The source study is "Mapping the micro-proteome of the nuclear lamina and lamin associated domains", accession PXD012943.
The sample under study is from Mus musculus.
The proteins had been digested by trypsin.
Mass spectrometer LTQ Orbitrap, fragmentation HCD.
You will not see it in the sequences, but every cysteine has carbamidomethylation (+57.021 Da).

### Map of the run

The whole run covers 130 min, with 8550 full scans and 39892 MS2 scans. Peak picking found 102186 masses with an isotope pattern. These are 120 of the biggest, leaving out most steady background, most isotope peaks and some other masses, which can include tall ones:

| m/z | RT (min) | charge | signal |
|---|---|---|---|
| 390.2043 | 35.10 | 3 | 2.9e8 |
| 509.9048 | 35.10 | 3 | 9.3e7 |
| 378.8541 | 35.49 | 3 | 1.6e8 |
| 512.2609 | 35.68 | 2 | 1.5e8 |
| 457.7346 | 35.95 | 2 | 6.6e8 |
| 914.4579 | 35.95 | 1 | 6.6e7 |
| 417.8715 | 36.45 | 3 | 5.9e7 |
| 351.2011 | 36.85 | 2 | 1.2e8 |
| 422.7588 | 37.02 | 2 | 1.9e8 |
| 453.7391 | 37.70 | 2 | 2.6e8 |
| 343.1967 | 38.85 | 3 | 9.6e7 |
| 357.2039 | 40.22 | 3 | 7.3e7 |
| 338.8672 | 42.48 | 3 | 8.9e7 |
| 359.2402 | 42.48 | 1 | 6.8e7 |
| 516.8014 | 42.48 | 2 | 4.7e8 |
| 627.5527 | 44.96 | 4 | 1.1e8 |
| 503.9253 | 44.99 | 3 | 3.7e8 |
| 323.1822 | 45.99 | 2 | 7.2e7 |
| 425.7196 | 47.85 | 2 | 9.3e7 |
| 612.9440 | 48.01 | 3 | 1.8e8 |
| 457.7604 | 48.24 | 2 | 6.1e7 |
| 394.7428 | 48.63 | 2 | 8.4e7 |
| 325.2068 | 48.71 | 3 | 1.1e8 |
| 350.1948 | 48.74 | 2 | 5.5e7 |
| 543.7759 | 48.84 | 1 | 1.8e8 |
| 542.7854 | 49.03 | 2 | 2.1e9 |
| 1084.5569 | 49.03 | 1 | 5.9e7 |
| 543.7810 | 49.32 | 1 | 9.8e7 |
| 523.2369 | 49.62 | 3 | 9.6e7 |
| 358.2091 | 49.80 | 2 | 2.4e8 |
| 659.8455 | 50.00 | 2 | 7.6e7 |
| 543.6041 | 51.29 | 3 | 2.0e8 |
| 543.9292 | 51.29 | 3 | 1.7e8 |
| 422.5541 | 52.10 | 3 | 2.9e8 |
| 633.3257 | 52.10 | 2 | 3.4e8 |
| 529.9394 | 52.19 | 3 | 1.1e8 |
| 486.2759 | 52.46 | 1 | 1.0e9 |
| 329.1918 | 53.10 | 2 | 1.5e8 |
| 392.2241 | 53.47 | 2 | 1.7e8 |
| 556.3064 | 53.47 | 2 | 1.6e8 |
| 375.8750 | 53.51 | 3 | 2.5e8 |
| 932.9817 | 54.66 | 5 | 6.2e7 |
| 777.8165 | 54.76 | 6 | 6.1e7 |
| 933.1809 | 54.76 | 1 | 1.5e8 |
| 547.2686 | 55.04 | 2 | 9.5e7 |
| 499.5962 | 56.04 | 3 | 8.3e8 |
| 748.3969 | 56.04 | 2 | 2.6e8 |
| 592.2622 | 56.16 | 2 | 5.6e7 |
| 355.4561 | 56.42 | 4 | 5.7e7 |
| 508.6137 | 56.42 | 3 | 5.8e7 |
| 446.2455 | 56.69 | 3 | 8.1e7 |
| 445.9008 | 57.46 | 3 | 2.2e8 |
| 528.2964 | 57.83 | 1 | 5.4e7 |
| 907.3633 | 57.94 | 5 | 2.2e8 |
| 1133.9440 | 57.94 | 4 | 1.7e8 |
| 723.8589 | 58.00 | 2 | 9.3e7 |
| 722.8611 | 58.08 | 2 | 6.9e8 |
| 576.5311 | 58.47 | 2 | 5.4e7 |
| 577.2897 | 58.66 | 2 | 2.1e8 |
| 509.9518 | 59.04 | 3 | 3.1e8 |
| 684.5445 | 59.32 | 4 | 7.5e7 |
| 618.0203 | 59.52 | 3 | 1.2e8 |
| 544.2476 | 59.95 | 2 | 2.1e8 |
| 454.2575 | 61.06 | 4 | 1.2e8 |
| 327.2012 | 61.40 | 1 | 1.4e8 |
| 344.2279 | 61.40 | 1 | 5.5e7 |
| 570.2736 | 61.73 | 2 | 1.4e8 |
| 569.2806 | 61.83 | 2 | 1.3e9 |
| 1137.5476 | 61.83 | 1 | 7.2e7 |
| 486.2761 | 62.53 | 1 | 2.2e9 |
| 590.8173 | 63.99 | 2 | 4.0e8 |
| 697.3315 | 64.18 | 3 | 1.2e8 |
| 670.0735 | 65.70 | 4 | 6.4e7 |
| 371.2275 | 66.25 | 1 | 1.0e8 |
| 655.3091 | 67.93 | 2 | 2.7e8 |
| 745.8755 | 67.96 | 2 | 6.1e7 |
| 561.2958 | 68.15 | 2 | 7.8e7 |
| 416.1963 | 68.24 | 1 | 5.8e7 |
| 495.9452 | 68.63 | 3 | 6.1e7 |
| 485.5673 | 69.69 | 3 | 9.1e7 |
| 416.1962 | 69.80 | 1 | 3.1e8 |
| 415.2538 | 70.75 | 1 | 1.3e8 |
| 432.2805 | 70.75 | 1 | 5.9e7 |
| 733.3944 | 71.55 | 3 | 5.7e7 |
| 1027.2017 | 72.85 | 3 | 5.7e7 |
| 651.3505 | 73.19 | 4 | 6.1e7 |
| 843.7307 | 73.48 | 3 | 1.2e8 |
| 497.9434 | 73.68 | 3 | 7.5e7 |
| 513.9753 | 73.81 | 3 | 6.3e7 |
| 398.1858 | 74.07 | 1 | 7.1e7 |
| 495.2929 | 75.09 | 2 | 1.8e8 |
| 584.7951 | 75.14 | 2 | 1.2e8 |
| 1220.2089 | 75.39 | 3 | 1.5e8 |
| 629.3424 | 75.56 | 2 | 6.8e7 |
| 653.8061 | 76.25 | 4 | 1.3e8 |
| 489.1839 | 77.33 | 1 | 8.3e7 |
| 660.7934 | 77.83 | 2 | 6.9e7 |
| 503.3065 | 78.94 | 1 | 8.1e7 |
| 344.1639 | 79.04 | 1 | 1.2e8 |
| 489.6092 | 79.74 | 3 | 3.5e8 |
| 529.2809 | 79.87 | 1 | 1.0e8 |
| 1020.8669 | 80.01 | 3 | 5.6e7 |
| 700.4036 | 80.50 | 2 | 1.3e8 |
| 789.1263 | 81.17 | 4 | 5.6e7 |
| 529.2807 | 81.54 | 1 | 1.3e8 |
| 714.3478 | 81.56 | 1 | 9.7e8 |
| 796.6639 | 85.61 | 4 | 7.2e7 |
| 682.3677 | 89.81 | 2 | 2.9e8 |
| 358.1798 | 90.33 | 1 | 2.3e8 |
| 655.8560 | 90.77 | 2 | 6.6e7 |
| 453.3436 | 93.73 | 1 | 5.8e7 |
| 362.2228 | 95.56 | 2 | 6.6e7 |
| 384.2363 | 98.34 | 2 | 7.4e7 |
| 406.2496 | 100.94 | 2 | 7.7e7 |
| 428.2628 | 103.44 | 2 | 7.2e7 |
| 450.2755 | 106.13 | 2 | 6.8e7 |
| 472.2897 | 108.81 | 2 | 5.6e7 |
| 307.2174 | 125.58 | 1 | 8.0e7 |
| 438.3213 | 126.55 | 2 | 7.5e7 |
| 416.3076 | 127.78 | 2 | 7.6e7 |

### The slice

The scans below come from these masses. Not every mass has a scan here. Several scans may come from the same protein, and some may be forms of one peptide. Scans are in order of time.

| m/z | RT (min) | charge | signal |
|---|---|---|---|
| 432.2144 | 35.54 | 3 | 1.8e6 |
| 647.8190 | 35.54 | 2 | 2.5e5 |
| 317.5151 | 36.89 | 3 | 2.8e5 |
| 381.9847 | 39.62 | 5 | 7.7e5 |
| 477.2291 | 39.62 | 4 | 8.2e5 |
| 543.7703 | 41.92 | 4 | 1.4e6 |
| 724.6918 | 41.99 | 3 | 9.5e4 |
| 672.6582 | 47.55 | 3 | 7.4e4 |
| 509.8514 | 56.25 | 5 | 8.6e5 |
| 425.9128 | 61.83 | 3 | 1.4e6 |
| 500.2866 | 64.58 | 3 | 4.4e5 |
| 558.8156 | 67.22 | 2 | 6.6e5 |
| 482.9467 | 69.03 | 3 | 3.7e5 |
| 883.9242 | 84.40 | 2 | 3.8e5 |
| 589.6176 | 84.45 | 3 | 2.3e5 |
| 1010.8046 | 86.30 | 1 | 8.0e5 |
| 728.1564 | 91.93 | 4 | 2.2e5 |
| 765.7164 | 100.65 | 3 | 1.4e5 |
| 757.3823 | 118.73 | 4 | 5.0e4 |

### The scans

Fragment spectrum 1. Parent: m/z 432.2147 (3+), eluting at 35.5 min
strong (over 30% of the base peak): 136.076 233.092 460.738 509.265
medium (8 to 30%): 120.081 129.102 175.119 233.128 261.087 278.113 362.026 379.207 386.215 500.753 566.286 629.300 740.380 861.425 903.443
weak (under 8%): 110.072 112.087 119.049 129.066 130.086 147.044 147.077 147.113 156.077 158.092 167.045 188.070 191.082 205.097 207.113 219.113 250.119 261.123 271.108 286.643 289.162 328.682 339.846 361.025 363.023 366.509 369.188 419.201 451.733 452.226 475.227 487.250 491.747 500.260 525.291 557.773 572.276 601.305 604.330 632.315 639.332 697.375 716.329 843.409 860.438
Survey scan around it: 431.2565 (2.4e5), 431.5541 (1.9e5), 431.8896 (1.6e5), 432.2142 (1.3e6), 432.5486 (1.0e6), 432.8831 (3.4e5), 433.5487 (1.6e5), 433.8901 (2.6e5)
Match: YNPYTNRPNR (prob. 0.99)
Source protein: Nuclear RNA export factor 1 (Nxf1, Q99JX7)
Fragment ions: 175.119 -> y1, 289.162 -> y2, 386.215 -> y3, 328.682 -> y5^2+, 379.207 -> y6^2+, 460.738 -> y7^2+, 509.265 -> y8^2+, 339.846 -> y8^3+, 566.286 -> y9^2+, 278.113 -> b2, 158.092 -> y1-NH3, 369.188 -> y3-NH3, 525.291 -> y4-NH3, 639.332 -> y5-NH3, 740.380 -> y6-NH3, 903.443 -> y7-NH3, 451.733 -> y7-H2O^2+, 452.226 -> y7-NH3^2+, 500.260 -> y8-H2O^2+, 500.753 -> y8-NH3^2+, 557.773 -> y9-NH3^2+, 261.087 -> b2-NH3, 250.119 -> a2, 233.128 -> internal PY-CO, 261.123 -> internal PY, 632.315 -> internal PYTNR, 112.087 -> imm. R-NH3, 136.076 -> imm. Y

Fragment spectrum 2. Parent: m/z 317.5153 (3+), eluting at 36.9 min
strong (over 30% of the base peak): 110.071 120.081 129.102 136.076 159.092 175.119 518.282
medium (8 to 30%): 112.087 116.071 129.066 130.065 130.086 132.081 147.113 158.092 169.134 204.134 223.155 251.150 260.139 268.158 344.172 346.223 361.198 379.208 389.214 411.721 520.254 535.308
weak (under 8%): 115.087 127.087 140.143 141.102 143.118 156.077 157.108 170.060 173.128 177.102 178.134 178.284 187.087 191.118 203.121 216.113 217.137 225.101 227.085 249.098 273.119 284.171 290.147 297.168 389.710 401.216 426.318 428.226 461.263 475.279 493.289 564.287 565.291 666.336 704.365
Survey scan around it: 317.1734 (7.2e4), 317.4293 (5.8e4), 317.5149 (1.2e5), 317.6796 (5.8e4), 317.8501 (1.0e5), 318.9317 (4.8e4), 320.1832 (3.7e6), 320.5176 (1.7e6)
Match: KTWGFRR (prob. 0.85); or something else (prob. 0.15)
Source protein: Death-inducer obliterator 1 (Dido1, Q8C9B9)
Fragment ions: 175.119 -> y1, 535.308 -> y4, 268.158 -> y4^2+, 361.198 -> y5^2+, 411.721 -> y6^2+, 157.108 -> y1-H2O, 158.092 -> y1-NH3, 461.263 -> y3-NH3, 518.282 -> y4-NH3, 704.365 -> y5-NH3, 112.087 -> imm. R-NH3, 120.081 -> imm. F, 159.092 -> imm. W

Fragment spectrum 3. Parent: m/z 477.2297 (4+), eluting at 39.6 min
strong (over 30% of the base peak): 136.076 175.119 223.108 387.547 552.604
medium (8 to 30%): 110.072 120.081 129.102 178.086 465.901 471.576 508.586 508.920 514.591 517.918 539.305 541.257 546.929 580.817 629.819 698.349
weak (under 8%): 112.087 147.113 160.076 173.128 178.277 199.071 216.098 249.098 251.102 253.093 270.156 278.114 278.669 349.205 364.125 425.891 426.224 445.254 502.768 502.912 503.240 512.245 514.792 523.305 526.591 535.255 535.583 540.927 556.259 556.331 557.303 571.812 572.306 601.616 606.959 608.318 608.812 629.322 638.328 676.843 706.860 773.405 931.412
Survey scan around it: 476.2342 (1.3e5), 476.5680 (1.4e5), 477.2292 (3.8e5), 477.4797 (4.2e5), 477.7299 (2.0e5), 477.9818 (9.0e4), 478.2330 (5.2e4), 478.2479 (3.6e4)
Match: SYNEHDDRVSFPQRR (prob. 0.99)
Source protein: Nuclear RNA export factor 1 (Nxf1, Q99JX7)
Fragment ions: 175.119 -> y1, 556.331 -> y4, 278.669 -> y4^2+, 445.254 -> y7^2+, 523.305 -> y8^2+, 349.205 -> y8^3+, 580.817 -> y9^2+, 387.547 -> y9^3+, 638.328 -> y10^2+, 425.891 -> y10^3+, 706.860 -> y11^2+, 471.576 -> y11^3+, 514.591 -> y12^3+, 552.604 -> y13^3+, 606.959 -> y14^3+, 251.102 -> b2, 539.305 -> y4-NH3, 270.156 -> y4-NH3^2+, 773.405 -> y6-NH3, 514.792 -> y8-NH3^2+, 571.812 -> y9-H2O^2+, 572.306 -> y9-NH3^2+, 629.322 -> y10-H2O^2+, 629.819 -> y10-NH3^2+, 698.349 -> y11-NH3^2+, 223.108 -> a2, 253.093 -> internal HD, 278.114 -> internal YN, 110.072 -> imm. H, 112.087 -> imm. R-NH3, 120.081 -> imm. F, 136.076 -> imm. Y, 426.224 -> y10^3+ 13C

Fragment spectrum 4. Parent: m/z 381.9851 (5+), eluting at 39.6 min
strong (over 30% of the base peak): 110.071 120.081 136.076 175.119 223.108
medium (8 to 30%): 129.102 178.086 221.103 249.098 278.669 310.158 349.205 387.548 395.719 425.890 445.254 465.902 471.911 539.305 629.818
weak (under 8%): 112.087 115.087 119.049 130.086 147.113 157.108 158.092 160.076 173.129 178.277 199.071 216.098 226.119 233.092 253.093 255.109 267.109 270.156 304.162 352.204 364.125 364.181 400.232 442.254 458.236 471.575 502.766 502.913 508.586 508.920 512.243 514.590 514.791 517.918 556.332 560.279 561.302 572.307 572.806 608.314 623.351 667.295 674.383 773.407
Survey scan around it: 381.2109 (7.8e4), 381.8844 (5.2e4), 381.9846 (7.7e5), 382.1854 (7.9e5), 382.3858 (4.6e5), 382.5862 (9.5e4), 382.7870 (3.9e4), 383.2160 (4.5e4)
The same neutral mass as scan 3, at another charge and at about the same time. Shared peaks include that scan's y4, y4^2+, y7^2+, y8^3+, y9^3+, y10^3+, y11^3+ and y12^3+.
Match: SYNEHDDRVSFPQRR (prob. 0.99)
Source protein: Nuclear RNA export factor 1 (Nxf1, Q99JX7)
Fragment ions: 175.119 -> y1, 556.332 -> y4, 278.669 -> y4^2+, 352.204 -> y5^2+, 395.719 -> y6^2+, 445.254 -> y7^2+, 349.205 -> y8^3+, 387.548 -> y9^3+, 425.890 -> y10^3+, 471.575 -> y11^3+, 514.590 -> y12^3+, 157.108 -> y1-H2O, 158.092 -> y1-NH3, 442.254 -> y3-NH3, 539.305 -> y4-NH3, 270.156 -> y4-NH3^2+, 773.407 -> y6-NH3, 514.791 -> y8-NH3^2+, 572.307 -> y9-NH3^2+, 629.818 -> y10-NH3^2+, 233.092 -> b2-H2O, 223.108 -> a2, 226.119 -> internal PQ, 249.098 -> internal EH-H2O, 253.093 -> internal HD, 267.109 -> internal EH, 458.236 -> internal DRVS, 110.071 -> imm. H, 112.087 -> imm. R-NH3, 120.081 -> imm. F, 136.076 -> imm. Y, 471.911 -> y11^3+ 13C, 572.806 -> y9-NH3^2+ 13C

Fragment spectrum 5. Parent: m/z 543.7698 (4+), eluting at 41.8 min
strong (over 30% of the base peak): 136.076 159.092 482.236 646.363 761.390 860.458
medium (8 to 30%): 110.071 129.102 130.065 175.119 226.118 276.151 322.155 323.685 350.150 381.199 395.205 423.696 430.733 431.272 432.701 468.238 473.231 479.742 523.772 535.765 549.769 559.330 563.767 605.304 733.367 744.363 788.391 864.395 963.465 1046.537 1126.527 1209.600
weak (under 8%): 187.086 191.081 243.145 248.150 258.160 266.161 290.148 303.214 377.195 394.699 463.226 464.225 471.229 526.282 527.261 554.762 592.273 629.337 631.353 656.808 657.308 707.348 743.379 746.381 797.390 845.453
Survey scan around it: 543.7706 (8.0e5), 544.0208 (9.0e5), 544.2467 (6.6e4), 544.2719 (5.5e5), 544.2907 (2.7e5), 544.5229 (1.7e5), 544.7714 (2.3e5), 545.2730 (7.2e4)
Match: HKEPSGGGGGVYWVDSQQKR (prob. 0.99)
Source protein: Exosome complex component RRP40 (Exosc3, Q7TQK4)
Fragment ions: 175.119 -> y1, 303.214 -> y2, 431.272 -> y3, 559.330 -> y4, 646.363 -> y5, 323.685 -> y5^2+, 761.390 -> y6, 381.199 -> y6^2+, 860.458 -> y7, 430.733 -> y7^2+, 1046.537 -> y8, 523.772 -> y8^2+, 1209.600 -> y9, 605.304 -> y9^2+, 797.390 -> y15^2+, 266.161 -> b2, 395.205 -> b3, 290.148 -> b5^2+, 864.395 -> b10, 432.701 -> b10^2+, 963.465 -> b11, 482.236 -> b11^2+, 1126.527 -> b12, 563.767 -> b12^2+, 656.808 -> b13^2+, 471.229 -> b14^3+, 629.337 -> y5-NH3, 743.379 -> y6-H2O, 744.363 -> y6-NH3, 788.391 -> y15-H2O^2+, 248.150 -> b2-H2O, 377.195 -> b3-H2O, 423.696 -> b10-H2O^2+, 473.231 -> b11-H2O^2+, 554.762 -> b12-H2O^2+, 322.155 -> internal YW-CO, 350.150 -> internal YW, 110.071 -> imm. H, 136.076 -> imm. Y, 159.092 -> imm. W, 657.308 -> b13^2+ 13C

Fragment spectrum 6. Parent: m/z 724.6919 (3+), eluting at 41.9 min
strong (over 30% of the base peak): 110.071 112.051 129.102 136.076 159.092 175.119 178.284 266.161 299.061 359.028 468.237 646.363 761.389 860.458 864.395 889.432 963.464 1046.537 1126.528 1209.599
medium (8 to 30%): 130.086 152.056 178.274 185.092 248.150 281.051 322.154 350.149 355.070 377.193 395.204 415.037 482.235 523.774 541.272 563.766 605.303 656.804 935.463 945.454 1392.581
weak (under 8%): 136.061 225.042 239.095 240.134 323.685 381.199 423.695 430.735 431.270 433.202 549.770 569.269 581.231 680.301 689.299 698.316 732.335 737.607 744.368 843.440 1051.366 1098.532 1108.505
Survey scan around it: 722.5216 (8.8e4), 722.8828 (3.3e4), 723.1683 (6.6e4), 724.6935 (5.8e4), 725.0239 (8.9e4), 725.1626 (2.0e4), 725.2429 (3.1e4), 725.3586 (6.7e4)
Same neutral mass as scan 5, at another charge and at about the same time. Recurring here: that scan's y6, y6^2+, y7, y7^2+, y8, y8^2+, y9 and y9^2+.
Match: HKEPSGGGGGVYWVDSQQKR (prob. 0.99)
Source protein: Exosome complex component RRP40 (Exosc3, Q7TQK4)
Fragment ions: 175.119 -> y1, 431.270 -> y3, 646.363 -> y5, 323.685 -> y5^2+, 761.389 -> y6, 381.199 -> y6^2+, 860.458 -> y7, 430.735 -> y7^2+, 1046.537 -> y8, 523.774 -> y8^2+, 1209.599 -> y9, 605.303 -> y9^2+, 889.432 -> y17^2+, 266.161 -> b2, 395.204 -> b3, 864.395 -> b10, 963.464 -> b11, 482.235 -> b11^2+, 1126.528 -> b12, 563.766 -> b12^2+, 656.804 -> b13^2+, 744.368 -> y6-NH3, 248.150 -> b2-H2O, 377.193 -> b3-H2O, 732.335 -> b8-H2O, 423.695 -> b10-H2O^2+, 945.454 -> b11-H2O, 935.463 -> a11, 1098.532 -> a12, 185.092 -> internal PS, 322.154 -> internal YW-CO, 350.149 -> internal YW, 110.071 -> imm. H, 136.076 -> imm. Y, 159.092 -> imm. W

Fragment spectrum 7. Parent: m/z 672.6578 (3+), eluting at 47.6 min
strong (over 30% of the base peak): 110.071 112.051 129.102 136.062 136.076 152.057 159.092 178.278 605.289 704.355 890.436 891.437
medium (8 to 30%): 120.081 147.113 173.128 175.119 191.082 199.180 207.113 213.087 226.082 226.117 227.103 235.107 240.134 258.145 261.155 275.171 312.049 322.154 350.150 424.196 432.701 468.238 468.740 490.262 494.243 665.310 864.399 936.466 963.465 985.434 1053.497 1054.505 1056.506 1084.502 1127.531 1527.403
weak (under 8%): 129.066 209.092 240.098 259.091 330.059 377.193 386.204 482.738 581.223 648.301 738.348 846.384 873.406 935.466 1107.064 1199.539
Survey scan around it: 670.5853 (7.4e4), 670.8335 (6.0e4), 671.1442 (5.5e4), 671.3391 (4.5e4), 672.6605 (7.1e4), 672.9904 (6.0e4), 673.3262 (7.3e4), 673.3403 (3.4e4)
Compared with scan 5, this peptide measures about 156.10 Da lighter. Shared peaks include that scan's b10, b10^2+ and b11. Moved by the same mass: scan 5's y2 to 147.113 (y1 here), y3 to 275.171 (y2 here), y5 to 490.262 (y4 here), y6 to 605.289 (y5 here), y7 to 704.355 (y6 here).
Match: HKEPSGGGGGVYWVDSQQK (prob. 0.90)
Source protein: Exosome complex component RRP40 (Exosc3, Q7TQK4)
Fragment ions: 147.113 -> y1, 275.171 -> y2, 490.262 -> y4, 605.289 -> y5, 704.355 -> y6, 890.436 -> y7, 1053.497 -> y8, 864.399 -> b10, 432.701 -> b10^2+, 963.465 -> b11, 129.102 -> y1-H2O, 258.145 -> y2-NH3, 386.204 -> y3-NH3, 873.406 -> y7-NH3, 377.193 -> b3-H2O, 846.384 -> b10-H2O, 935.466 -> a11, 110.071 -> imm. H, 136.076 -> imm. Y, 159.092 -> imm. W, 891.437 -> y7 13C, 1054.505 -> y8 13C

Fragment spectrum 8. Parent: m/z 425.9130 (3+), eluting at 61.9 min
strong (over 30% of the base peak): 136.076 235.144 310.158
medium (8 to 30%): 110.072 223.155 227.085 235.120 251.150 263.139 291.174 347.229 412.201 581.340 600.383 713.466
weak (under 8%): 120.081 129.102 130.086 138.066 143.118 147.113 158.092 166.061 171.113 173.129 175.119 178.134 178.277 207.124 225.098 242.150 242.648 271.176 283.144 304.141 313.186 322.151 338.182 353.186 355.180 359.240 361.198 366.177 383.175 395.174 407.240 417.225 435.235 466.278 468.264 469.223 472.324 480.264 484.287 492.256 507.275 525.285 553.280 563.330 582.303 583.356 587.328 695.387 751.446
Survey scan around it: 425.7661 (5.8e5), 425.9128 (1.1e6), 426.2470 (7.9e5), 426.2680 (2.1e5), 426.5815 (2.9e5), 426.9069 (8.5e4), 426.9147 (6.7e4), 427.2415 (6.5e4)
Match: GK(bio)IGLPHSIK (prob. 0.85); or something else (prob. 0.15)
Source protein: RNA-binding protein 39 (Rbm39, Q8VH51)
Fragment ions: 147.113 -> y1, 347.229 -> y3, 484.287 -> y4, 242.648 -> y4^2+, 581.340 -> y5, 291.174 -> y5^2+, 751.446 -> y7, 412.201 -> b2, 525.285 -> b3, 582.303 -> b4, 695.387 -> b5, 129.102 -> y1-H2O, 130.086 -> y1-NH3, 466.278 -> y4-H2O, 563.330 -> y5-H2O, 395.174 -> b2-NH3, 507.275 -> b3-H2O, 283.144 -> b4-NH3^2+, 304.141 -> internal PHS-H2O, 322.151 -> internal PHS, 338.182 -> internal HSI, 435.235 -> internal LPHS, 110.072 -> imm. H

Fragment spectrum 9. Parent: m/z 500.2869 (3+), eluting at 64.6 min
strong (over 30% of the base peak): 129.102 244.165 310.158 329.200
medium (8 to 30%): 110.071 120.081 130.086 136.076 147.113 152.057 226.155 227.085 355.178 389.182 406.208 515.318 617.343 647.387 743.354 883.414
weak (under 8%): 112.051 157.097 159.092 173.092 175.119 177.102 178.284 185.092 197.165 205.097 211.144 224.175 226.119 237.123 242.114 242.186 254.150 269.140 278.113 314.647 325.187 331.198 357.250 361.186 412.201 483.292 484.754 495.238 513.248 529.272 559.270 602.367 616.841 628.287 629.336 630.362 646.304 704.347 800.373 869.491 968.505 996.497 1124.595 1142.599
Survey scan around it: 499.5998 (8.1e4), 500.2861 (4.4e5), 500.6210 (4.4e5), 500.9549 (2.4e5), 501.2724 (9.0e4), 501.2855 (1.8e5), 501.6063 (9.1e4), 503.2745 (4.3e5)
Match: KLPSGFK(bio)GTIPK (prob. 0.90)
Source protein: Death-inducer obliterator 1 (Dido1, Q8C9B9)
Fragment ions: 147.113 -> y1, 244.165 -> y2, 357.250 -> y3, 515.318 -> y5, 869.491 -> y6, 629.336 -> y10^2+, 242.186 -> b2, 483.292 -> b5, 630.362 -> b6, 1142.599 -> b9, 129.102 -> y1-H2O, 130.086 -> y1-NH3, 226.155 -> y2-H2O, 224.175 -> b2-H2O, 1124.595 -> b9-H2O, 602.367 -> a6, 242.114 -> internal PSG, 389.182 -> internal PSGF, 495.238 -> internal K(bio)GT-H2O, 513.248 -> internal K(bio)GT, 559.270 -> internal GFK(bio), 646.304 -> internal SGFK(bio), 743.354 -> internal PSGFK(bio), 800.373 -> internal PSGFK(bio)G, 120.081 -> imm. F

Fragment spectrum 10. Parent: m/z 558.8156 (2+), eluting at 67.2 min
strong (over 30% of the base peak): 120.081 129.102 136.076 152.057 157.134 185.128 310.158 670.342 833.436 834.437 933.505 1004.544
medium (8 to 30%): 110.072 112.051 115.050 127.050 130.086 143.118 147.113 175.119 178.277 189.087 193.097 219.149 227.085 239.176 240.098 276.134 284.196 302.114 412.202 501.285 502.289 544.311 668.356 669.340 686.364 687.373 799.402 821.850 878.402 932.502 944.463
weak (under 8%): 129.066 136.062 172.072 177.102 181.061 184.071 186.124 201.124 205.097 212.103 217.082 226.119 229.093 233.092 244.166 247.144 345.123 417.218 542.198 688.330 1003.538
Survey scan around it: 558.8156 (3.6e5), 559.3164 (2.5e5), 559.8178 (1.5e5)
Match: IAVFQGK(bio)K (prob. 0.90)
Source protein: Serum response factor-binding protein 1 (Srfbp1, Q9CZ91)
Fragment ions: 147.113 -> y1, 501.285 -> y2, 686.364 -> y4, 833.436 -> y5, 417.218 -> y5^2+, 932.502 -> y6, 1003.538 -> y7, 185.128 -> b2, 284.196 -> b3, 129.102 -> y1-H2O, 130.086 -> y1-NH3, 668.356 -> y4-H2O, 669.340 -> y4-NH3, 157.134 -> a2, 120.081 -> imm. F

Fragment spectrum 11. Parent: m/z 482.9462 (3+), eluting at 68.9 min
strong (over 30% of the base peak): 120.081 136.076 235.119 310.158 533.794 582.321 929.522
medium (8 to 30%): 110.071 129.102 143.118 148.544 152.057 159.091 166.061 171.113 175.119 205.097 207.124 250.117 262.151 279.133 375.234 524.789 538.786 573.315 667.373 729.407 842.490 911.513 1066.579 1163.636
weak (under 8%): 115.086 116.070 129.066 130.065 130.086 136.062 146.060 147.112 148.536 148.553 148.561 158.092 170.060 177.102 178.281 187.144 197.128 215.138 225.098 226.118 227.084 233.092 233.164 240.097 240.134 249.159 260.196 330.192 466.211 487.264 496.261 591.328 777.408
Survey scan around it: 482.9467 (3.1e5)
Match: IGLPHSIK(bio)LSR (prob. 0.90)
Source protein: RNA-binding protein 39 (Rbm39, Q8VH51)
Fragment ions: 175.119 -> y1, 262.151 -> y2, 375.234 -> y3, 729.407 -> y4, 842.490 -> y5, 929.522 -> y6, 1066.579 -> y7, 533.794 -> y7^2+, 1163.636 -> y8, 582.321 -> y8^2+, 667.373 -> y10^2+, 171.113 -> b2, 158.092 -> y1-NH3, 911.513 -> y6-H2O, 524.789 -> y7-H2O^2+, 573.315 -> y8-H2O^2+, 143.118 -> a2, 207.124 -> internal PH-CO, 225.098 -> internal HS, 235.119 -> internal PH, 110.071 -> imm. H

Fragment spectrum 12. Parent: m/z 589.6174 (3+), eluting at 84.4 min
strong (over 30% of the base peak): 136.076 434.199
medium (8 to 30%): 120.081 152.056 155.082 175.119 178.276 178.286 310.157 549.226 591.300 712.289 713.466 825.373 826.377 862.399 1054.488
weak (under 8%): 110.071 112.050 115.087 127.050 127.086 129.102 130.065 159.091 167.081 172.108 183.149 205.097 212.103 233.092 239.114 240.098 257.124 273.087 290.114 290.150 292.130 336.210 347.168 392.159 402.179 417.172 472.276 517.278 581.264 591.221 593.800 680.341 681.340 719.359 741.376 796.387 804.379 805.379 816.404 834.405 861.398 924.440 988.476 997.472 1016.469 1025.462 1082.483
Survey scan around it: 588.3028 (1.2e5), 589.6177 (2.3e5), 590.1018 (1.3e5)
Match: FLQQYYVIYDSGDR (prob. 0.99)
Source protein: Nuclear RNA export factor 1 (Nxf1, Q99JX7)
Fragment ions: 175.119 -> y1, 290.150 -> y2, 347.168 -> y3, 434.199 -> y4, 549.226 -> y5, 712.289 -> y6, 825.373 -> y7, 924.440 -> y8, 517.278 -> b4, 680.341 -> b5, 417.172 -> y4-NH3, 826.377 -> b6-NH3, 257.124 -> internal QQ, 292.130 -> internal QY, 120.081 -> imm. F, 136.076 -> imm. Y

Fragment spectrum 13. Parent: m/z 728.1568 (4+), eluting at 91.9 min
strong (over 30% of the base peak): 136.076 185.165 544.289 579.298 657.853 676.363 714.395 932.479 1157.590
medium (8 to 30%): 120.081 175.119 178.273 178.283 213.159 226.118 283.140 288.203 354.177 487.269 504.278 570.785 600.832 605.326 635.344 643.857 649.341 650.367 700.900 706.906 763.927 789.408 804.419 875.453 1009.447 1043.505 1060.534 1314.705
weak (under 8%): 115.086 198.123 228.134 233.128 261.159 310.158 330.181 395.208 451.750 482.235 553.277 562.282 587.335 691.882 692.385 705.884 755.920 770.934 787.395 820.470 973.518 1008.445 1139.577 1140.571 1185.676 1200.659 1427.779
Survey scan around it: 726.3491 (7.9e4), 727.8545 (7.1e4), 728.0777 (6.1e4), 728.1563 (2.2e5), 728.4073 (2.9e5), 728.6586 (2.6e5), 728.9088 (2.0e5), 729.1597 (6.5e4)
Match: LVPK(bio)TVHLANLNLLPQGAQATSELR (prob. 0.80); or something else (prob. 0.20)
Source protein: Zinc finger protein 532 (Znf532, Q6NXK2), if the peptide is right
Fragment ions: 175.119 -> y1, 288.203 -> y2, 504.278 -> y4, 605.326 -> y5, 676.363 -> y6, 804.419 -> y7, 875.453 -> y8, 932.479 -> y9, 1060.534 -> y10, 1157.590 -> y11, 579.298 -> y11^2+, 692.385 -> y13^2+, 213.159 -> b2, 1185.676 -> b9, 650.367 -> b10^2+, 706.906 -> b11^2+, 763.927 -> b12^2+, 820.470 -> b13^2+, 787.395 -> y7-NH3, 1043.505 -> y10-NH3, 1139.577 -> y11-H2O, 1140.571 -> y11-NH3, 570.785 -> y11-NH3^2+, 185.165 -> a2, 198.123 -> internal PQ-CO, 226.118 -> internal PQ, 228.134 -> internal NL, 283.140 -> internal PQG, 354.177 -> internal PQGA, 482.235 -> internal PQGAQ, 553.277 -> internal PK(bio)T, 789.408 -> internal PK(bio)TVH

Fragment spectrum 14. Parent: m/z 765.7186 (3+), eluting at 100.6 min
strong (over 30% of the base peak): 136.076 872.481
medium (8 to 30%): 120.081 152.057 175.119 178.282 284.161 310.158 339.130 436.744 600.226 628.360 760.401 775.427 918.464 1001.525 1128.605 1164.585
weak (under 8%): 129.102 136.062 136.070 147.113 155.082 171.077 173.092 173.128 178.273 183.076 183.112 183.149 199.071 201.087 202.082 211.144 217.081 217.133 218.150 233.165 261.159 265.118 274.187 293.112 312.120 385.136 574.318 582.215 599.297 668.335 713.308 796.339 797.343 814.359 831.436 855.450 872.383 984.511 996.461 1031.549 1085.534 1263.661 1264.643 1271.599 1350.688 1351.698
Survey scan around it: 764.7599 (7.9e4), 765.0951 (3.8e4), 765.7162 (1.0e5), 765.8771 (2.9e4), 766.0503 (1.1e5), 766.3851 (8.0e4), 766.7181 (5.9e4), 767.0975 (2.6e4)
Match: EAESNSITLSVYEPFK(bio)VR (prob. 0.90)
Source protein: Zinc finger protein 532 (Znf532, Q6NXK2)
Fragment ions: 175.119 -> y1, 274.187 -> y2, 628.360 -> y3, 775.427 -> y4, 872.481 -> y5, 436.744 -> y5^2+, 1001.525 -> y6, 1164.585 -> y7, 1263.661 -> y8, 1350.688 -> y9, 201.087 -> b2, 855.450 -> y5-NH3, 183.076 -> b2-H2O, 312.120 -> b3-H2O, 600.226 -> b6-H2O, 713.308 -> b7-H2O, 814.359 -> b8-H2O, 173.092 -> a2, 199.071 -> internal ES-H2O, 202.082 -> internal SN, 217.081 -> internal ES, 265.118 -> internal YE-CO, 293.112 -> internal YE, 599.297 -> internal PFK(bio), 120.081 -> imm. F, 136.076 -> imm. Y, 1351.698 -> y9 13C

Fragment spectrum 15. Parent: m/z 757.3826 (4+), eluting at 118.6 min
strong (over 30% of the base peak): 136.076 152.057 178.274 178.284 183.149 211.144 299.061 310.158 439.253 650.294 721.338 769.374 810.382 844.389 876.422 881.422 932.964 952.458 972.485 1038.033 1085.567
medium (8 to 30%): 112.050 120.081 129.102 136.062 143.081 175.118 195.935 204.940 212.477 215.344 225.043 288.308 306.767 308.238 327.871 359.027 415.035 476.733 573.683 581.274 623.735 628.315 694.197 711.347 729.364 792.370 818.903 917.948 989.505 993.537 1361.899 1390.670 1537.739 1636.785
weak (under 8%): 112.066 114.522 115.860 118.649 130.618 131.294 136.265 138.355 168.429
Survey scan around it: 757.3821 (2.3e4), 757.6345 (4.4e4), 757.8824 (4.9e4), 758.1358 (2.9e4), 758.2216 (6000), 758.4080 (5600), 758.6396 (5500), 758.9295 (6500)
Match: AAPEK(bio)SAAPLLDVFSSMLKDTTSQHR (prob. 0.55); or something else (prob. 0.45)
Source protein: Death-inducer obliterator 1 (Dido1, Q8C9B9), if the peptide is right
Fragment ions: 175.118 -> y1, 628.315 -> y5, 729.364 -> y6, 844.389 -> y7, 972.485 -> y8, 1085.567 -> y9, 1390.670 -> y12, 1537.739 -> y13, 769.374 -> y13^2+, 818.903 -> y14^2+, 876.422 -> y15^2+, 932.964 -> y16^2+, 989.505 -> y17^2+, 1038.033 -> y18^2+, 143.081 -> b2, 810.382 -> b6, 881.422 -> b7, 952.458 -> b8, 476.733 -> b8^2+, 711.347 -> y6-H2O, 792.370 -> b6-H2O, 183.149 -> internal PL-CO, 211.144 -> internal PL, 439.253 -> internal PLLD, 581.274 -> internal PEK(bio), 120.081 -> imm. F

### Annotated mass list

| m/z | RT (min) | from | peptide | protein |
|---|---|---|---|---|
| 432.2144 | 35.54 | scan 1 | YNPYTNRPNR | Nxf1 |
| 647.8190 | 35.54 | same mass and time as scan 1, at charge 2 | YNPYTNRPNR | Nxf1 |
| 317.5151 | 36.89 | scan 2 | KTWGFRR | Dido1 |
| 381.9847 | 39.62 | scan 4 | SYNEHDDRVSFPQRR | Nxf1 |
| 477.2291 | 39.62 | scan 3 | SYNEHDDRVSFPQRR | Nxf1 |
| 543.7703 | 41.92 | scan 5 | HKEPSGGGGGVYWVDSQQKR | Exosc3 |
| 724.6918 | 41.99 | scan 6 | HKEPSGGGGGVYWVDSQQKR | Exosc3 |
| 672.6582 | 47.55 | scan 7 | HKEPSGGGGGVYWVDSQQK | Exosc3 |
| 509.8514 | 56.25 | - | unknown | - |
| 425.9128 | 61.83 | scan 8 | GK(bio)IGLPHSIK | Rbm39 |
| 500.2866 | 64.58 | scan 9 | KLPSGFK(bio)GTIPK | Dido1 |
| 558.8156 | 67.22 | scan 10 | IAVFQGK(bio)K | Srfbp1 |
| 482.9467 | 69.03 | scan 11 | IGLPHSIK(bio)LSR | Rbm39 |
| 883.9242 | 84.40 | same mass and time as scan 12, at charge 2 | FLQQYYVIYDSGDR | Nxf1 |
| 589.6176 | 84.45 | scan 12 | FLQQYYVIYDSGDR | Nxf1 |
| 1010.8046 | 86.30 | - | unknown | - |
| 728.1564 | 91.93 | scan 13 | LVPK(bio)TVHLANLNLLPQGAQATSELR (uncertain) | Znf532, if the peptide is right |
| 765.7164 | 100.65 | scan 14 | EAESNSITLSVYEPFK(bio)VR | Znf532 |
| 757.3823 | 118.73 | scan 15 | AAPEK(bio)SAAPLLDVFSSMLKDTTSQHR (uncertain) | Dido1, if the peptide is right |

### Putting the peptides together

- Scans 1, 3, 4 and 12: 3 peptides of Nuclear RNA export factor 1 (Nxf1, Q99JX7). These scans cover residues 7-21, 71-80 and 389-402 of its 618 residues.
- Scans 2 and 9: 2 peptides of Death-inducer obliterator 1 (Dido1, Q8C9B9). These scans cover residues 25-31 and 586-597 of its 2256 residues. Scan 15 may belong here too.
- Scans 5, 6 and 7: 2 peptides of Exosome complex component RRP40 (Exosc3, Q7TQK4). These scans cover residues 88-107 of its 274 residues.
- Scans 8 and 11: 2 peptides of RNA-binding protein 39 (Rbm39, Q8VH51). These scans cover residues 110-122 of its 530 residues.